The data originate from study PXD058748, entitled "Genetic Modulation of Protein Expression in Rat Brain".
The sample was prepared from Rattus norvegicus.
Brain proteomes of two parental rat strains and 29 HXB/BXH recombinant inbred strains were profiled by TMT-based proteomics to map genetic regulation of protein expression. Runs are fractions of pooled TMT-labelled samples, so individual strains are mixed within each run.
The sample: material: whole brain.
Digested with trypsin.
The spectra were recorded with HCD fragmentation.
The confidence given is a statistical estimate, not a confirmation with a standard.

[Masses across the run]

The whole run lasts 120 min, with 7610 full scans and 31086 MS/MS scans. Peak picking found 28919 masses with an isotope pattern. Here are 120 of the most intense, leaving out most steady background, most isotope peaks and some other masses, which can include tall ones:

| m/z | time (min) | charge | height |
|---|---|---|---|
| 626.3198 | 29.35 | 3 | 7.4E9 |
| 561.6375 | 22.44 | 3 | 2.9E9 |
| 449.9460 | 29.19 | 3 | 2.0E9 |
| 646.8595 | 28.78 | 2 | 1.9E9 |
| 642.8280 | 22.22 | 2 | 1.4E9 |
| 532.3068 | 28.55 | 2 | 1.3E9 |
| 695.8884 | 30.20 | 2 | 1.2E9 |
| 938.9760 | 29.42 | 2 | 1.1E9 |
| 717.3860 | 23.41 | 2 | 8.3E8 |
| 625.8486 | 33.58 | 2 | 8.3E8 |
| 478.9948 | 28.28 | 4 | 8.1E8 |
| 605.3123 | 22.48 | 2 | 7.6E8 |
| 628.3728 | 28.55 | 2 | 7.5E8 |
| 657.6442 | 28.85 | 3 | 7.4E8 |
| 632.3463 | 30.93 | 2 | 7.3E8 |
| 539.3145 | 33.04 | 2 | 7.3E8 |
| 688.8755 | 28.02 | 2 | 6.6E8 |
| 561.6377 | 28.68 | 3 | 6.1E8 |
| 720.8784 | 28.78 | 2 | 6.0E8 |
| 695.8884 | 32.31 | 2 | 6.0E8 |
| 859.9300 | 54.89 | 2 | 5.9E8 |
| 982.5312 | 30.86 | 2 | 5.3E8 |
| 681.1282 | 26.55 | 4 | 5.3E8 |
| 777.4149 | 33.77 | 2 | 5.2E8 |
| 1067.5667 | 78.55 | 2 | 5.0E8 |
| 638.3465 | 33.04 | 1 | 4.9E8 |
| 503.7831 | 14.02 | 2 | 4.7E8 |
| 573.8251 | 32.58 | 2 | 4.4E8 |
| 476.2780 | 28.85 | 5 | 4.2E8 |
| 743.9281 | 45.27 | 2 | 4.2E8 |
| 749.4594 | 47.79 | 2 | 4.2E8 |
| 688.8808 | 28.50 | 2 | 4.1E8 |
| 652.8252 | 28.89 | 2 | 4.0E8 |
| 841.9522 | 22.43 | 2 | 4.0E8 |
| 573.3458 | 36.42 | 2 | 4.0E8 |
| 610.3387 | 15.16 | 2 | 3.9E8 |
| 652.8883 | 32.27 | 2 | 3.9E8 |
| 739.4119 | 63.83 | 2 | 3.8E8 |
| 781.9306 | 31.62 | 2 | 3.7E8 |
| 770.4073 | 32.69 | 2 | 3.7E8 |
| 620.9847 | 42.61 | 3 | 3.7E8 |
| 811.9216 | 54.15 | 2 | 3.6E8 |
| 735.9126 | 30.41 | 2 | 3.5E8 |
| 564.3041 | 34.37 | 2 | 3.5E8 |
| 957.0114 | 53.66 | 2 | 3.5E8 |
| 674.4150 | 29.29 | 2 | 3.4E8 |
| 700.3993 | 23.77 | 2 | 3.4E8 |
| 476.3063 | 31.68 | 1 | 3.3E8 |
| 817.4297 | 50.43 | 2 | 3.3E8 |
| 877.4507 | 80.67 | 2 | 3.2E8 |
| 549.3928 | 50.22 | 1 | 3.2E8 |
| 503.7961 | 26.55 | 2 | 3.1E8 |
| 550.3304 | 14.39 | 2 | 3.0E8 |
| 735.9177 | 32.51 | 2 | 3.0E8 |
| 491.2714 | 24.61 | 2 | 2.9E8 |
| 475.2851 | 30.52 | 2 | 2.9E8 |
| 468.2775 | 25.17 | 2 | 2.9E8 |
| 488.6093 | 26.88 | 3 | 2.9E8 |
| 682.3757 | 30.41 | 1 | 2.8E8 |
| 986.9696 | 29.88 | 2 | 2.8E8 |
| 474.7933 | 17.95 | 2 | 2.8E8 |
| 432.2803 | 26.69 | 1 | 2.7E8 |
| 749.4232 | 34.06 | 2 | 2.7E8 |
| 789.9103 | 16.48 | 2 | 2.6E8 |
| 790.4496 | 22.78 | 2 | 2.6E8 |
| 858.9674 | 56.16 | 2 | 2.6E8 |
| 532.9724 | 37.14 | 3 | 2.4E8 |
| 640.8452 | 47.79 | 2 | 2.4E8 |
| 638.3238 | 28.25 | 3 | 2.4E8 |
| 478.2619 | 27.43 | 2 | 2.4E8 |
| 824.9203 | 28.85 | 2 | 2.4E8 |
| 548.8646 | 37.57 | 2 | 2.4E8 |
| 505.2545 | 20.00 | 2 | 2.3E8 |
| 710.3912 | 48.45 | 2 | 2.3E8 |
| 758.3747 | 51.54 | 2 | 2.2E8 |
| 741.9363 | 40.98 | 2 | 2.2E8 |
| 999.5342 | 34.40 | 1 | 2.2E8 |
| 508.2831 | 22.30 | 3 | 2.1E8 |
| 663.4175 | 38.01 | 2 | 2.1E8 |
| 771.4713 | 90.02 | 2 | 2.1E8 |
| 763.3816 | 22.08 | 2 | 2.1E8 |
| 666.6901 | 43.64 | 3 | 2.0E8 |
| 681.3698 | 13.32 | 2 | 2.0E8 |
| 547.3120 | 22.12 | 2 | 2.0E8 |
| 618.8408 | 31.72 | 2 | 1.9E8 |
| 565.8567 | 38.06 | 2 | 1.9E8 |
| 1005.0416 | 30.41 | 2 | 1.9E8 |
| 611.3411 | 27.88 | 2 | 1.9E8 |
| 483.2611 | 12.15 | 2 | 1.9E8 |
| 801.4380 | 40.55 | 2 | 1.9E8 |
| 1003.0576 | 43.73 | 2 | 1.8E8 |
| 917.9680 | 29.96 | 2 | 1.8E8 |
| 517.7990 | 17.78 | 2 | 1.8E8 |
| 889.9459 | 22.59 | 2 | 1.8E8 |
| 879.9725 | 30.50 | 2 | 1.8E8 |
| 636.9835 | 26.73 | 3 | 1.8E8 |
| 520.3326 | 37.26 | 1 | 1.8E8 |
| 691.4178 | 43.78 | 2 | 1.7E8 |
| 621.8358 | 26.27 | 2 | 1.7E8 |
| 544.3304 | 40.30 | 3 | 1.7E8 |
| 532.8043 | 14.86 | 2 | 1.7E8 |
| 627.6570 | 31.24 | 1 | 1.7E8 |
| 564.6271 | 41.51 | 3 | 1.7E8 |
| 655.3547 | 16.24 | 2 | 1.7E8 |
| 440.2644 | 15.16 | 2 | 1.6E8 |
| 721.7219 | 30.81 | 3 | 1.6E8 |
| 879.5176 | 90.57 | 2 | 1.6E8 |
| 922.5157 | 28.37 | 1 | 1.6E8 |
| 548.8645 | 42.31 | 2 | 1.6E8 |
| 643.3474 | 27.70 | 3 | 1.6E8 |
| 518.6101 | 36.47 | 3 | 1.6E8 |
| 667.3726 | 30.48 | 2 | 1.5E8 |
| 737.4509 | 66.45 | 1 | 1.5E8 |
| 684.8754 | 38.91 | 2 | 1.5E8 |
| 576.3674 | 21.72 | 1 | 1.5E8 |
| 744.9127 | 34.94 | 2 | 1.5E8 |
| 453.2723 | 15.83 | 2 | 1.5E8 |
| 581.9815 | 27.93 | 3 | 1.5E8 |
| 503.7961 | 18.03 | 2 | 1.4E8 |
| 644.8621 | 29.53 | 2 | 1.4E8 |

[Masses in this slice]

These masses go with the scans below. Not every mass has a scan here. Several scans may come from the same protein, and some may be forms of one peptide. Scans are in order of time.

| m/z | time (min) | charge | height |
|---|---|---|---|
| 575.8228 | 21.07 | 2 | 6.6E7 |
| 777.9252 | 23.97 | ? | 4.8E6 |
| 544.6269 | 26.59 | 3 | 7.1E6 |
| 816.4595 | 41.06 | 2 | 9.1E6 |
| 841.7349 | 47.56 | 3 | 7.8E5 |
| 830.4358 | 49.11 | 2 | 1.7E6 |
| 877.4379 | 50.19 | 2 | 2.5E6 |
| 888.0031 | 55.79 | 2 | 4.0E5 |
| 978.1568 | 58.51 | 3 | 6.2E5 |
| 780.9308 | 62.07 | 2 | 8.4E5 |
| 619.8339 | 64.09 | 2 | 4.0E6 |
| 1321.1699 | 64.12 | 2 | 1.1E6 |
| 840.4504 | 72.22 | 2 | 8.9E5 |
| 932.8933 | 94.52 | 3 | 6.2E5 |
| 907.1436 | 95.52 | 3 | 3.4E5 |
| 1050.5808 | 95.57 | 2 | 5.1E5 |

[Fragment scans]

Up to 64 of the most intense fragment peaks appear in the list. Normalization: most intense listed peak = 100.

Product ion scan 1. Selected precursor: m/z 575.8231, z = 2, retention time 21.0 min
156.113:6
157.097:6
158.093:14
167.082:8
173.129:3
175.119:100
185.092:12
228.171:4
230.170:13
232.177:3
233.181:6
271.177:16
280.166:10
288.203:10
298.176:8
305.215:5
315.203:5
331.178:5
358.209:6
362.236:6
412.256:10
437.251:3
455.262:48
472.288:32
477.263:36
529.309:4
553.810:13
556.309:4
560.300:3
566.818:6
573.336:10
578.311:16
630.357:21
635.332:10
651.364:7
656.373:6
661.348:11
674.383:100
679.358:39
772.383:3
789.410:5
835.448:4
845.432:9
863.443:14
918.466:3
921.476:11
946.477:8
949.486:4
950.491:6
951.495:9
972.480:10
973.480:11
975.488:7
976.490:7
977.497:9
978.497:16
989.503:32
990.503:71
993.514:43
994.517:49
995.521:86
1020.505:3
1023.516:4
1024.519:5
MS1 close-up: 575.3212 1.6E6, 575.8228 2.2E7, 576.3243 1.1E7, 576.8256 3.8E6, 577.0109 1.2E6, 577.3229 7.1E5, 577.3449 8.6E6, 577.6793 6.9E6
Annotated peaks: 175.119 -> y1+ | 288.203 -> y2+ | 472.288 -> y4+ | 573.336 -> y5+ | 674.383 -> y6+ | 789.410 -> y7+ | 362.236 -> b1+ | 477.263 -> b2+ | 578.311 -> b3+ | 679.358 -> b4+ | 863.443 -> b6+ | 158.093 -> y1-NH3+ | 271.177 -> y2-NH3+ | 358.209 -> y3-NH3+ | 455.262 -> y4-NH3+ | 556.309 -> y5-NH3+ | 656.373 -> y6-H2O+ | 772.383 -> y7-NH3+ | 560.300 -> b3-H2O+ | 661.348 -> b4-H2O+ | 845.432 -> b6-H2O+ | 651.364 -> a4+ | 835.448 -> a6+ | 566.818 -> p-H2O++ | 157.097 -> int PS-CO | 167.082 -> int PS-H2O | 185.092 -> int PS | 280.166 -> int PSL-H2O | 298.176 -> int PSL | 305.215 -> tag ion
Proposed peptide: (+304.21)-GDTTPSLR
Estimated confidence: 0.99
Competing matches: none found

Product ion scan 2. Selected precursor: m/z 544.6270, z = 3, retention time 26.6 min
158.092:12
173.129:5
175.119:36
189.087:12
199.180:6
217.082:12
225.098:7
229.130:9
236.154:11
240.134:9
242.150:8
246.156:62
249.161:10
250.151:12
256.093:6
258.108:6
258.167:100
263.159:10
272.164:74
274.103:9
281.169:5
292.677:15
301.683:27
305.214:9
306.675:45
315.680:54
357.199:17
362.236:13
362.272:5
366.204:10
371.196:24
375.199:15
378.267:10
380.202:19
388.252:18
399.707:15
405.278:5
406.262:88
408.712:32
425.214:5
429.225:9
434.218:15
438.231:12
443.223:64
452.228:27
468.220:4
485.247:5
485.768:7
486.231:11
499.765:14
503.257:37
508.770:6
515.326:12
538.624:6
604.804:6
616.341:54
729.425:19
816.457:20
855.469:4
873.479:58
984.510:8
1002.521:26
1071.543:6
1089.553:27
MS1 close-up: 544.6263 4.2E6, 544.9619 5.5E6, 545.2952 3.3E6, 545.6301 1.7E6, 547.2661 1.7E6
Annotated peaks: 175.119 -> y1+ | 246.156 -> y2+ | 375.199 -> y3+ | 503.257 -> y4+ | 616.341 -> y5+ | 729.425 -> y6+ | 816.457 -> y7+ | 873.479 -> y8+ | 1002.521 -> y9+ | 1089.553 -> y10+ | 406.262 -> b1+ | 272.164 -> b2++ | 315.680 -> b3++ | 380.202 -> b4++ | 408.712 -> b5++ | 452.228 -> b6++ | 508.770 -> b7++ | 158.092 -> y1-NH3+ | 229.130 -> y2-NH3+ | 485.247 -> y4-H2O+ | 486.231 -> y4-NH3+ | 855.469 -> y8-H2O+ | 984.510 -> y9-H2O+ | 1071.543 -> y10-H2O+ | 604.804 -> y11-H2O++ | 263.159 -> b2-H2O++ | 306.675 -> b3-H2O++ | 371.196 -> b4-H2O++ | 399.707 -> b5-H2O++ | 443.223 -> b6-H2O++ | 499.765 -> b7-H2O++ | 378.267 -> a1+ | 515.326 -> a2+ | 538.624 -> p-H2O+++ | 189.087 -> int SE-CO | 217.082 -> int SE | 225.098 -> int HS | 242.150 -> int LQ | 256.093 -> int SEG-H2O | 258.108 -> int QE | 274.103 -> int SEG | 305.214 -> tag ion
Proposed peptide: (+304.21)-THSEGSLLQEAR
Estimated confidence: 0.99
Competing matches: none found

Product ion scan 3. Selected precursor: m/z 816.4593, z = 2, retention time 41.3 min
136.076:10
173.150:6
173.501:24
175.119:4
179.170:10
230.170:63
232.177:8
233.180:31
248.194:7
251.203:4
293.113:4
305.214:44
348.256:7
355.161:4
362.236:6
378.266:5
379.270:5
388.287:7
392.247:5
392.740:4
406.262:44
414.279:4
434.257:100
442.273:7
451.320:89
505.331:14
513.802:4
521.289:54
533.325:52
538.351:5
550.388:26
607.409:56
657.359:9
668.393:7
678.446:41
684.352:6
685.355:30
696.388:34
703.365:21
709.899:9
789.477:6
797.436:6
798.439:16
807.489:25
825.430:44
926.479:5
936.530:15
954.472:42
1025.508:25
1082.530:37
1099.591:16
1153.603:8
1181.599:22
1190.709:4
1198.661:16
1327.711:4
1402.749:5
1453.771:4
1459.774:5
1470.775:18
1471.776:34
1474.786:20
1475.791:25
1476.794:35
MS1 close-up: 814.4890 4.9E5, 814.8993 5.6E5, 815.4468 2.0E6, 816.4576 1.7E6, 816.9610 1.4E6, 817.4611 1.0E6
Annotated peaks: 451.320 -> y1+ | 550.388 -> y2+ | 607.409 -> y3+ | 678.446 -> y4+ | 807.489 -> y5+ | 936.530 -> y6+ | 1099.591 -> y7+ | 1198.661 -> y8+ | 434.257 -> b1+ | 533.325 -> b2+ | 696.388 -> b3+ | 825.430 -> b4+ | 954.472 -> b5+ | 1025.508 -> b6+ | 1082.530 -> b7+ | 1181.599 -> b8+ | 789.477 -> y5-H2O+ | 406.262 -> a1+ | 505.331 -> a2+ | 668.393 -> a3+ | 797.436 -> a4+ | 926.479 -> a5+ | 1153.603 -> a8+ | 293.113 -> int YE | 136.076 -> immonium Y | 305.214 -> tag ion
Proposed peptide: (+304.21)-EVYEEAGVK(+304.21)
Estimated confidence: 0.99
Competing matches: none found

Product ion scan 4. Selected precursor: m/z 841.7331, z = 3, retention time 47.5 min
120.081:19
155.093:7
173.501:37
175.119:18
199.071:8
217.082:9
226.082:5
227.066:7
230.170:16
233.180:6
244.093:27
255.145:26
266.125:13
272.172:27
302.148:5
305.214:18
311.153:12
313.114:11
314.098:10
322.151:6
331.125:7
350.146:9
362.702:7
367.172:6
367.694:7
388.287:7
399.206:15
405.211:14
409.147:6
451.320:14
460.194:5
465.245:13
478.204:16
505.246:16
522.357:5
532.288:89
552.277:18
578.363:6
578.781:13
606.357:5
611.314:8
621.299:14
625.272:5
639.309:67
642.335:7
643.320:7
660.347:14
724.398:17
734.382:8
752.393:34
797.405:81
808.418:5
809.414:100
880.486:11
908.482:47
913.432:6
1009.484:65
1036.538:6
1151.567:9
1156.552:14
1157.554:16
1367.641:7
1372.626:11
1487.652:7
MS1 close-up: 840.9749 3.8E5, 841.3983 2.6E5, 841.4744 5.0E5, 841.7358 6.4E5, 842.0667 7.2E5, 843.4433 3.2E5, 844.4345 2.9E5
Annotated peaks: 175.119 -> y1+ | 272.172 -> y2+ | 532.288 -> y4+ | 660.347 -> y5+ | 797.405 -> y6+ | 399.206 -> y6++ | 1009.484 -> y8+ | 505.246 -> y8++ | 1156.552 -> y9+ | 578.781 -> y9++ | 1372.626 -> y11+ | 1487.652 -> y12+ | 465.245 -> b1+ | 552.277 -> b2+ | 639.309 -> b3+ | 752.393 -> b4+ | 809.414 -> b5+ | 908.482 -> b6+ | 1036.538 -> b7+ | 1151.567 -> b8+ | 1367.641 -> b10+ | 255.145 -> y2-NH3+ | 643.320 -> y5-NH3+ | 621.299 -> b3-H2O+ | 734.382 -> b4-H2O+ | 611.314 -> a3+ | 724.398 -> a4+ | 880.486 -> a6+ | 199.071 -> int SE-H2O | 217.082 -> int SE | 244.093 -> int QD | 266.125 -> int HQ | 313.114 -> int QDS-H2O | 331.125 -> int QDS | 350.146 -> int PDH | 478.204 -> int PDHQ | 120.081 -> immonium F | 305.214 -> tag ion | 1157.554 -> y9+ iso1
Proposed peptide: (+304.21)-C(+57.02)SSIGVQDSEFPDHQPYPR
Estimated confidence: 0.99
Competing matches: none found

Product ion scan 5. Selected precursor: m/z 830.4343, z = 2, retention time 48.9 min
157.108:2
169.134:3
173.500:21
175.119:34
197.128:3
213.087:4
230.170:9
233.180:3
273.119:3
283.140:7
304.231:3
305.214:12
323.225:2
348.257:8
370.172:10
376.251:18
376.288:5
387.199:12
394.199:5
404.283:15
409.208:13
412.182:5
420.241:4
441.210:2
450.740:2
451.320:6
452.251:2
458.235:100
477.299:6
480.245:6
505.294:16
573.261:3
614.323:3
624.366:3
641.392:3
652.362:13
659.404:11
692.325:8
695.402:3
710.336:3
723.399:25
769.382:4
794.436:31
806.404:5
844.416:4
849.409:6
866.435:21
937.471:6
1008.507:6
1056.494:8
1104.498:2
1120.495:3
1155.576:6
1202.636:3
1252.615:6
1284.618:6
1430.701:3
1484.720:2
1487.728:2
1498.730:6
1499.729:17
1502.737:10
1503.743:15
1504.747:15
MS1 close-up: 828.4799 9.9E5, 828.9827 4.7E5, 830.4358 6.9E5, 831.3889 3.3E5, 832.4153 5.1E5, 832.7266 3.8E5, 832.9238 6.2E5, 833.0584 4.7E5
Annotated peaks: 175.119 -> y1+ | 387.199 -> y3+ | 458.235 -> y4+ | 573.261 -> y5+ | 769.382 -> y7+ | 866.435 -> y8+ | 937.471 -> y9+ | 1008.507 -> y10+ | 1155.576 -> y11+ | 1284.618 -> y12+ | 376.251 -> b1+ | 505.294 -> b2+ | 652.362 -> b3+ | 723.399 -> b4+ | 794.436 -> b5+ | 1202.636 -> b9+ | 157.108 -> y1-H2O+ | 273.119 -> y2-NH3+ | 370.172 -> y3-NH3+ | 441.210 -> y4-NH3+ | 849.409 -> y8-NH3+ | 348.257 -> a1+ | 477.299 -> a2+ | 624.366 -> a3+ | 695.402 -> a4+ | 169.134 -> int PV-CO | 197.128 -> int PV | 213.087 -> int PD | 409.208 -> int PPVD | 480.245 -> int PPVDA | 305.214 -> tag ion
Proposed peptide: (+304.21)-AEFAAPPVDAPDR
Estimated confidence: 0.99
Competing matches: none found

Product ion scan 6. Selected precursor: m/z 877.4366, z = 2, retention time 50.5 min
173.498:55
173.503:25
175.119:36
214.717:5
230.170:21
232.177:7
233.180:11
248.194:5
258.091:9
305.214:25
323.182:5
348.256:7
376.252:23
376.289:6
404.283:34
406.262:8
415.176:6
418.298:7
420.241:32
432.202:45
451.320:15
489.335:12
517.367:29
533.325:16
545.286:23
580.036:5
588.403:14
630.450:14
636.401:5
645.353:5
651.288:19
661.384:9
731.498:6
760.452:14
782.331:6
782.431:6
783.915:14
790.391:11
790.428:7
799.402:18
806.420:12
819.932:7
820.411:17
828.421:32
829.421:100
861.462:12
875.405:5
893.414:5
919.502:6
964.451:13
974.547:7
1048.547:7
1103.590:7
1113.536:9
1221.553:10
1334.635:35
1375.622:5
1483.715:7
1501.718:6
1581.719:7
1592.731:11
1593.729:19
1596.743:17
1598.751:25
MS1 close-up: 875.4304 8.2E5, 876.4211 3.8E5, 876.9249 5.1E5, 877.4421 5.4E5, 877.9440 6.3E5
Annotated peaks: 175.119 -> y1+ | 651.288 -> y5+ | 893.414 -> y7+ | 964.451 -> y8+ | 1221.553 -> y10+ | 1334.635 -> y11+ | 420.241 -> b1+ | 533.325 -> b2+ | 661.384 -> b3+ | 790.428 -> b4+ | 861.462 -> b5+ | 974.547 -> b6+ | 1103.590 -> b7+ | 875.405 -> y7-H2O+ | 305.214 -> tag ion
Proposed peptide: (+304.21)-DIQEALESC(+57.02)QTR
Estimated confidence: 0.99
Competing matches: none found

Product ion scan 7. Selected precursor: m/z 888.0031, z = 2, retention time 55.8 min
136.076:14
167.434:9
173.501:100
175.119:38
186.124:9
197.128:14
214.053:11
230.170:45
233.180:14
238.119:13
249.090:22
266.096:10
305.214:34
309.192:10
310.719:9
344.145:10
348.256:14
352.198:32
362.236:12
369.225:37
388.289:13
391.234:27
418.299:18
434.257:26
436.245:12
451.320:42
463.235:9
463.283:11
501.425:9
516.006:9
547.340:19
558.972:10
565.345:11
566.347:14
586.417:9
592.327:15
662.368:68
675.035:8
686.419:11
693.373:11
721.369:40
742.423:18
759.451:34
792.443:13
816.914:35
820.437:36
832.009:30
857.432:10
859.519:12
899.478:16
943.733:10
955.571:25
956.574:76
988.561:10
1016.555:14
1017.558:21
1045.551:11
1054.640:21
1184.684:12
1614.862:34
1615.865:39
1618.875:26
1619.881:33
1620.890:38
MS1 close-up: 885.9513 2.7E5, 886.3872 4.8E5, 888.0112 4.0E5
Annotated peaks: 175.119 -> y1+ | 369.225 -> y3+ | 565.345 -> y5+ | 759.451 -> y7+ | 955.571 -> y9+ | 1054.640 -> y10+ | 362.236 -> b1+ | 463.283 -> b2+ | 592.327 -> b3+ | 721.369 -> b4+ | 820.437 -> b5+ | 1016.555 -> b7+ | 352.198 -> y3-NH3+ | 742.423 -> y7-NH3+ | 899.478 -> b6-H2O+ | 693.373 -> a4+ | 792.443 -> a5+ | 988.561 -> a7+ | 391.234 -> int PVPP | 305.214 -> tag ion
Proposed peptide: (+304.21)-GTEEVPVPPPVPPR
Estimated confidence: 0.99
Competing matches: none found

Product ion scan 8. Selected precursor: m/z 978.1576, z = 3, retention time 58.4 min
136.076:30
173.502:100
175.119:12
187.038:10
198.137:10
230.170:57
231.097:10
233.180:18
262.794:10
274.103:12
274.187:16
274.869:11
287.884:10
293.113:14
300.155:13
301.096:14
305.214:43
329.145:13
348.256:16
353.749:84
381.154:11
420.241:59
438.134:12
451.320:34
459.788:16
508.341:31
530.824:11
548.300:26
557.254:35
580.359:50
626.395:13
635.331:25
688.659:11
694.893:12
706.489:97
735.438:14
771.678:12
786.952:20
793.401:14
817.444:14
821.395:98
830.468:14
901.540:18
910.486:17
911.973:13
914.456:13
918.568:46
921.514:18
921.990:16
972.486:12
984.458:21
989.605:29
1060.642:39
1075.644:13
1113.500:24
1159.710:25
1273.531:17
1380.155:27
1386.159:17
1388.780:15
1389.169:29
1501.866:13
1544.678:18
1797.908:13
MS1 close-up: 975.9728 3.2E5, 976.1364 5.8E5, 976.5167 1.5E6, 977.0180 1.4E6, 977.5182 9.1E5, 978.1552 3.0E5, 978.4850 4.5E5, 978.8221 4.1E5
Annotated peaks: 451.320 -> y1+ | 706.489 -> y3+ | 353.749 -> y3++ | 918.568 -> y5+ | 459.788 -> y5++ | 989.605 -> y6+ | 1060.642 -> y7+ | 530.824 -> y7++ | 1159.710 -> y8+ | 580.359 -> y8++ | 1388.780 -> y10+ | 694.893 -> y10++ | 1501.866 -> y11+ | 786.952 -> y12++ | 830.468 -> y13++ | 910.486 -> y14++ | 420.241 -> b1+ | 548.300 -> b2+ | 635.331 -> b3+ | 821.395 -> b5+ | 984.458 -> b6+ | 1113.500 -> b7+ | 1273.531 -> b8+ | 1544.678 -> b11+ | 901.540 -> y5-NH3+ | 793.401 -> a5+ | 972.486 -> p-NH3+++ | 274.103 -> int SGE | 293.113 -> int EY | 329.145 -> int NDV | 136.076 -> immonium Y | 305.214 -> tag ion
Proposed peptide: (+304.21)-DQSGEYEC(+57.02)SALNDVAAPDVRK(+304.21)
Estimated confidence: 0.99
Competing matches: none found

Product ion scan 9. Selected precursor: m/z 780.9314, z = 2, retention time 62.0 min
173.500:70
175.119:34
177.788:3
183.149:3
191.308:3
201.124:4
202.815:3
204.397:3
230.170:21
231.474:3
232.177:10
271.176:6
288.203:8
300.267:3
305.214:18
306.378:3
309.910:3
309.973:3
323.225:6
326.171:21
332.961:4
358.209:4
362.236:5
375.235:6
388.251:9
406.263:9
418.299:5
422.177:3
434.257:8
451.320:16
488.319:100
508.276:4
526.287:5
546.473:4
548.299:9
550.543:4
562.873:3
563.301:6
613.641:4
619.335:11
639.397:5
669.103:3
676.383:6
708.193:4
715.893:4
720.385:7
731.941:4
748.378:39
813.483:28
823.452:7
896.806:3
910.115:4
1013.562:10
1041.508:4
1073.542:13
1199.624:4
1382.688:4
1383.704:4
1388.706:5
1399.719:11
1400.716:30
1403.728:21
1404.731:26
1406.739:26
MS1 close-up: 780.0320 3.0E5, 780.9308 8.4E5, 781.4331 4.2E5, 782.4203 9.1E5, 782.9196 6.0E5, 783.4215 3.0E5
Annotated peaks: 175.119 -> y1+ | 288.203 -> y2+ | 375.235 -> y3+ | 488.319 -> y4+ | 813.483 -> y7+ | 1013.562 -> y9+ | 1199.624 -> y11+ | 362.236 -> b1+ | 548.299 -> b3+ | 619.335 -> b4+ | 748.378 -> b5+ | 1073.542 -> b8+ | 271.176 -> y2-NH3+ | 358.209 -> y3-NH3+ | 720.385 -> a5+ | 326.171 -> int PLD | 526.287 -> int PLDLS | 305.214 -> tag ion
Proposed peptide: (+304.21)-GGEAEPLDLSLR
Estimated confidence: 0.99
Competing matches: none found

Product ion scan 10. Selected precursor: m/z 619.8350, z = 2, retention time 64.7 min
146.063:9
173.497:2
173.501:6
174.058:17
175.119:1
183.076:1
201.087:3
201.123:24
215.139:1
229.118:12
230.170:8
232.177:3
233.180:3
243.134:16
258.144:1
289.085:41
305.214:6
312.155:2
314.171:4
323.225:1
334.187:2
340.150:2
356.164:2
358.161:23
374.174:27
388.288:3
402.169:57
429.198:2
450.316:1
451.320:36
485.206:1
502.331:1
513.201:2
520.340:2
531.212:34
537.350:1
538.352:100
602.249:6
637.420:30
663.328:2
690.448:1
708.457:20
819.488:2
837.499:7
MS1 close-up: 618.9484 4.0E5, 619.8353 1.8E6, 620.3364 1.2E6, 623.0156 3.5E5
Annotated peaks: 451.320 -> y1+ | 538.352 -> y2+ | 637.420 -> y3+ | 708.457 -> y4+ | 837.499 -> y5+ | 174.058 -> b1+ | 289.085 -> b2+ | 402.169 -> b3+ | 531.212 -> b4+ | 602.249 -> b5+ | 520.340 -> y2-H2O+ | 690.448 -> y4-H2O+ | 819.488 -> y5-H2O+ | 513.201 -> b4-H2O+ | 146.063 -> a1+ | 374.174 -> a3+ | 183.076 -> int EA-H2O | 201.087 -> int EA | 201.123 -> int DL-CO | 215.139 -> int LE-CO | 229.118 -> int DL | 243.134 -> int LE | 258.144 -> int AVS | 314.171 -> int LEA | 340.150 -> int DLE-H2O | 358.161 -> int DLE | 429.198 -> int DLEA | 305.214 -> tag ion
Proposed peptide: (+42.01)-MDLEAVSK(+304.21)
Estimated confidence: 0.99
Competing matches: none found

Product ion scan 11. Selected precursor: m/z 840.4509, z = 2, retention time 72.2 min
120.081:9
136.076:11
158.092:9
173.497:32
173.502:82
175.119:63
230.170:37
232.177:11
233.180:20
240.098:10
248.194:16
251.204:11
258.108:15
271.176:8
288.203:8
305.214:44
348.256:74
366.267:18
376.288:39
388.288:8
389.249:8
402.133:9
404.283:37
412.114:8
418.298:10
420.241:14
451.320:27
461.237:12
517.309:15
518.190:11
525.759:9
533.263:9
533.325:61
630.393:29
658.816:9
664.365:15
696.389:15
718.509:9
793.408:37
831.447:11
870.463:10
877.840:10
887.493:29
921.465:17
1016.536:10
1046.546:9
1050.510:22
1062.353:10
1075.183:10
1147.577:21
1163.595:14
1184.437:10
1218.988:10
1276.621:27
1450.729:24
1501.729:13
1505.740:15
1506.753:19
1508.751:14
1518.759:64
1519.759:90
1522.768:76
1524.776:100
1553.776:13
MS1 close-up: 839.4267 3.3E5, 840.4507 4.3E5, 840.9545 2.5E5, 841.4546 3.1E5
Annotated peaks: 175.119 -> y1+ | 288.203 -> y2+ | 389.249 -> y3+ | 517.309 -> y4+ | 630.393 -> y5+ | 887.493 -> y7+ | 1016.536 -> y8+ | 1147.577 -> y9+ | 1276.621 -> y10+ | 404.283 -> b1+ | 533.325 -> b2+ | 664.365 -> b3+ | 793.408 -> b4+ | 921.465 -> b5+ | 1050.510 -> b6+ | 1163.595 -> b7+ | 158.092 -> y1-NH3+ | 271.176 -> y2-NH3+ | 870.463 -> y7-NH3+ | 376.288 -> a1+ | 831.447 -> p-H2O++ | 518.190 -> int EMEQ | 305.214 -> tag ion
Proposed peptide: (+304.21)-VEMEQELQTLR
Estimated confidence: 0.99
Competing matches: none found

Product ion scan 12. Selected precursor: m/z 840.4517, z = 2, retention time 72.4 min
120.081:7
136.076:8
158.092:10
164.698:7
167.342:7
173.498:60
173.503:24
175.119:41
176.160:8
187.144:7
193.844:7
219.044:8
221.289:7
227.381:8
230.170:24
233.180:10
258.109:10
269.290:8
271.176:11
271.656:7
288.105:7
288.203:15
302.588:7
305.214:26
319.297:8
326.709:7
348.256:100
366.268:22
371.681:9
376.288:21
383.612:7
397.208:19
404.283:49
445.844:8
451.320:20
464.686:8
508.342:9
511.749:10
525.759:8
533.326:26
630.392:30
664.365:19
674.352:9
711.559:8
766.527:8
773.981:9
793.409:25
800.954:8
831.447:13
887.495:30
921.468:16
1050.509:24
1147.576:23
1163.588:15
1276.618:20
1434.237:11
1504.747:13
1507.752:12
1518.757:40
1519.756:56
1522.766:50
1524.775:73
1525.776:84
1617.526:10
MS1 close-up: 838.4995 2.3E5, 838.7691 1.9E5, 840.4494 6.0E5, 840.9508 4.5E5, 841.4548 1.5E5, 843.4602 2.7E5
Same precursor as scan 11 and at about the same time. Recurring here: scan 11's b6+, b7+, y1+, y2+, y5+, y7+, y9+ and y10+.
Annotated peaks: 175.119 -> y1+ | 288.203 -> y2+ | 630.392 -> y5+ | 887.495 -> y7+ | 1147.576 -> y9+ | 1276.618 -> y10+ | 404.283 -> b1+ | 533.326 -> b2+ | 664.365 -> b3+ | 793.409 -> b4+ | 921.468 -> b5+ | 1050.509 -> b6+ | 1163.588 -> b7+ | 158.092 -> y1-NH3+ | 271.176 -> y2-NH3+ | 376.288 -> a1+ | 831.447 -> p-H2O++ | 305.214 -> tag ion
Proposed peptide: (+304.21)-VEMEQELQTLR
Estimated confidence: 0.99
Competing matches: none found

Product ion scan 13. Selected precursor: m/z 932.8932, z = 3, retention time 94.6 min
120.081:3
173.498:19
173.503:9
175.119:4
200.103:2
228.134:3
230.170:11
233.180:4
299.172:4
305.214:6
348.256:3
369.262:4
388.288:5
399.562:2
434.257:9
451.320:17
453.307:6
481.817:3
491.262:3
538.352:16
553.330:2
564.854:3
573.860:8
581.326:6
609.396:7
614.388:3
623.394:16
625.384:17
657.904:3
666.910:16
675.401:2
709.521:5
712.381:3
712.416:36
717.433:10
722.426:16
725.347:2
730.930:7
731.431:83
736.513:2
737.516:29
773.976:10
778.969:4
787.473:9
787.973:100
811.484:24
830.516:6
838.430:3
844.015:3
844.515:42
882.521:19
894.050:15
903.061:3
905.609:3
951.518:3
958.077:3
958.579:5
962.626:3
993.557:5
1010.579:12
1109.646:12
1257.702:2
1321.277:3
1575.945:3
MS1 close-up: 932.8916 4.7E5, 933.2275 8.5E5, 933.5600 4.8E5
Annotated peaks: 451.320 -> y1+ | 538.352 -> y2+ | 625.384 -> y3+ | 712.416 -> y4+ | 811.484 -> y5+ | 882.521 -> y6+ | 1010.579 -> y7+ | 1109.646 -> y8+ | 737.516 -> b1+ | 369.262 -> b1++ | 905.609 -> b3+ | 453.307 -> b3++ | 962.626 -> b4+ | 481.817 -> b4++ | 573.860 -> b6++ | 623.394 -> b7++ | 666.910 -> b8++ | 731.431 -> b9++ | 787.973 -> b10++ | 844.515 -> b11++ | 894.050 -> b12++ | 958.077 -> b13++ | 993.557 -> y7-NH3+ | 564.854 -> b6-H2O++ | 614.388 -> b7-H2O++ | 657.904 -> b8-H2O++ | 722.426 -> b9-H2O++ | 778.969 -> b10-H2O++ | 709.521 -> a1+ | 200.103 -> int QA | 228.134 -> int VQ | 299.172 -> int VQA | 305.214 -> tag ion | 958.579 -> b13++ iso1
Proposed peptide: (+304.21)-K(+304.21)PAGPSVSELIVQAVSSSK(+304.21)
Estimated confidence: 0.99
Competing matches: none found

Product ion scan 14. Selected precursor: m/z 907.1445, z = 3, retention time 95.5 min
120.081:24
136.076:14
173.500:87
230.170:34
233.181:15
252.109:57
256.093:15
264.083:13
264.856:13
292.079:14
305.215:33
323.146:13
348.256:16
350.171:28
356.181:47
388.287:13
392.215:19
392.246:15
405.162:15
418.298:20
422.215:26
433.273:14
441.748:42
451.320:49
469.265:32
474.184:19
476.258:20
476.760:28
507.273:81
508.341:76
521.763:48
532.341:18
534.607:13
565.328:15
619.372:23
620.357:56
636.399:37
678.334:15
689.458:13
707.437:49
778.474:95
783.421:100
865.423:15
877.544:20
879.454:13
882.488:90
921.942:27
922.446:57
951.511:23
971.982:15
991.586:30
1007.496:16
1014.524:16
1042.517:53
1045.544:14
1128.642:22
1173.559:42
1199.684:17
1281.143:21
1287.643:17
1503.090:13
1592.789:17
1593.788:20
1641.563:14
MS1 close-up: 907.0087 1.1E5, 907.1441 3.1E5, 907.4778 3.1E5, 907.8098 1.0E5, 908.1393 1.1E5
Annotated peaks: 451.320 -> y1+ | 508.341 -> y2+ | 636.399 -> y3+ | 707.437 -> y4+ | 778.474 -> y5+ | 877.544 -> y6+ | 991.586 -> y7+ | 1128.642 -> y8+ | 1199.684 -> y9+ | 392.246 -> b1+ | 507.273 -> b2+ | 620.357 -> b3+ | 783.421 -> b4+ | 882.488 -> b5+ | 1042.517 -> b6+ | 1173.559 -> b7+ | 921.942 -> b13++ | 619.372 -> y3-NH3+ | 1014.524 -> a6+ | 252.109 -> int HN | 264.083 -> int C(+57.02)M-CO | 292.079 -> int C(+57.02)M | 323.146 -> int AHN | 405.162 -> int C(+57.02)MI | 422.215 -> int AHNV | 120.081 -> immonium F | 136.076 -> immonium Y | 305.215 -> tag ion | 922.446 -> b13++ iso1
Proposed peptide: (+304.21)-SDIYVC(+57.02)MISFAHNVAAQGK(+304.21)
Estimated confidence: 0.99
Competing matches: none found

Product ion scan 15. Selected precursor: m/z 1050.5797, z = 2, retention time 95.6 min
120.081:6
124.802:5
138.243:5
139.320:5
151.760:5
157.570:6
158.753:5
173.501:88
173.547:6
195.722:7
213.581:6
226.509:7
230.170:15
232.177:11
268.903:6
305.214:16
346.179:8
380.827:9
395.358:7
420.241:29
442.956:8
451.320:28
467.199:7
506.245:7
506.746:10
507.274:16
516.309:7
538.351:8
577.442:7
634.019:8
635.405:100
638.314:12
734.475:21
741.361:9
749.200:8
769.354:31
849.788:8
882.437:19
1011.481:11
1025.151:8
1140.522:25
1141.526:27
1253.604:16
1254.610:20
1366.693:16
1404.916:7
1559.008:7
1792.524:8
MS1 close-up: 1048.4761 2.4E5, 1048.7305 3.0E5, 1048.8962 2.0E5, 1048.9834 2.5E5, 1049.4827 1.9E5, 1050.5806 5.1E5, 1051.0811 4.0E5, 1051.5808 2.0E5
Annotated peaks: 451.320 -> y1+ | 538.351 -> y2+ | 635.405 -> y3+ | 734.475 -> y4+ | 420.241 -> b1+ | 507.274 -> b2+ | 638.314 -> b3+ | 769.354 -> b4+ | 882.437 -> b5+ | 1011.481 -> b6+ | 1140.522 -> b7+ | 1253.604 -> b8+ | 1366.693 -> b9+ | 741.361 -> a4+ | 305.214 -> tag ion | 1141.526 -> b7+ iso1 | 1254.610 -> b8+ iso1
Proposed peptide: (+304.21)-DSMMIEELLVPSK(+304.21)
Estimated confidence: 0.99
Competing matches: none found

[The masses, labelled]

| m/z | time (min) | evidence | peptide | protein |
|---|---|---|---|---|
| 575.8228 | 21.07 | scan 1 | (+304.21)-GDTTPSLR | Ank3 |
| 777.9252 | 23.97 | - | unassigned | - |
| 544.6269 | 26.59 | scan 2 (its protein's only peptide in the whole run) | (+304.21)-THSEGSLLQEAR | Rgs3 (rests on one peptide) |
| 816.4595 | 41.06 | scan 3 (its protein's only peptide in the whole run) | (+304.21)-EVYEEAGVK(+304.21) | Nudt4 (rests on one peptide) |
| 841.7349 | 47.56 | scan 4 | (+304.21)-C(+57.02)SSIGVQDSEFPDHQPYPR | Dlgap2 |
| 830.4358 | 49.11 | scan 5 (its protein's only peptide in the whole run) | (+304.21)-AEFAAPPVDAPDR | Exosc8 (rests on one peptide) |
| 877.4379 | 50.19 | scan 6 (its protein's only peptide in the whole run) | (+304.21)-DIQEALESC(+57.02)QTR | Tmcc3 (rests on one peptide) |
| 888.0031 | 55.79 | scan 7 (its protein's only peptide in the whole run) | (+304.21)-GTEEVPVPPPVPPR | Sos1 (rests on one peptide) |
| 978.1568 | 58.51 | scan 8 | (+304.21)-DQSGEYEC(+57.02)SALNDVAAPDVRK(+304.21) | Opcml |
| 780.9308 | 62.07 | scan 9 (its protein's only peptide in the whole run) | (+304.21)-GGEAEPLDLSLR | Zfp219 (rests on one peptide) |
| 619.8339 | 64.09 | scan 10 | (+42.01)-MDLEAVSK(+304.21) | Pgm3 |
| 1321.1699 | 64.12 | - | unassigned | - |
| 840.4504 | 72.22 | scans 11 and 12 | (+304.21)-VEMEQELQTLR | Fam184a |
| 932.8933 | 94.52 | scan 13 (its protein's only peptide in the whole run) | (+304.21)-K(+304.21)PAGPSVSELIVQAVSSSK(+304.21) | H1-1 (rests on one peptide) |
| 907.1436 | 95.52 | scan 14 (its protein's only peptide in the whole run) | (+304.21)-SDIYVC(+57.02)MISFAHNVAAQGK(+304.21) | Gdi2 (rests on one peptide) |
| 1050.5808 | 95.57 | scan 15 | (+304.21)-DSMMIEELLVPSK(+304.21) | Ank3 |

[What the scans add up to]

- Scans 1 and 15: 2 peptides of Ankyrin-3 (Ank3, O70511). These scans cover residues 941-953 and 1244-1251 of its 2622 residues.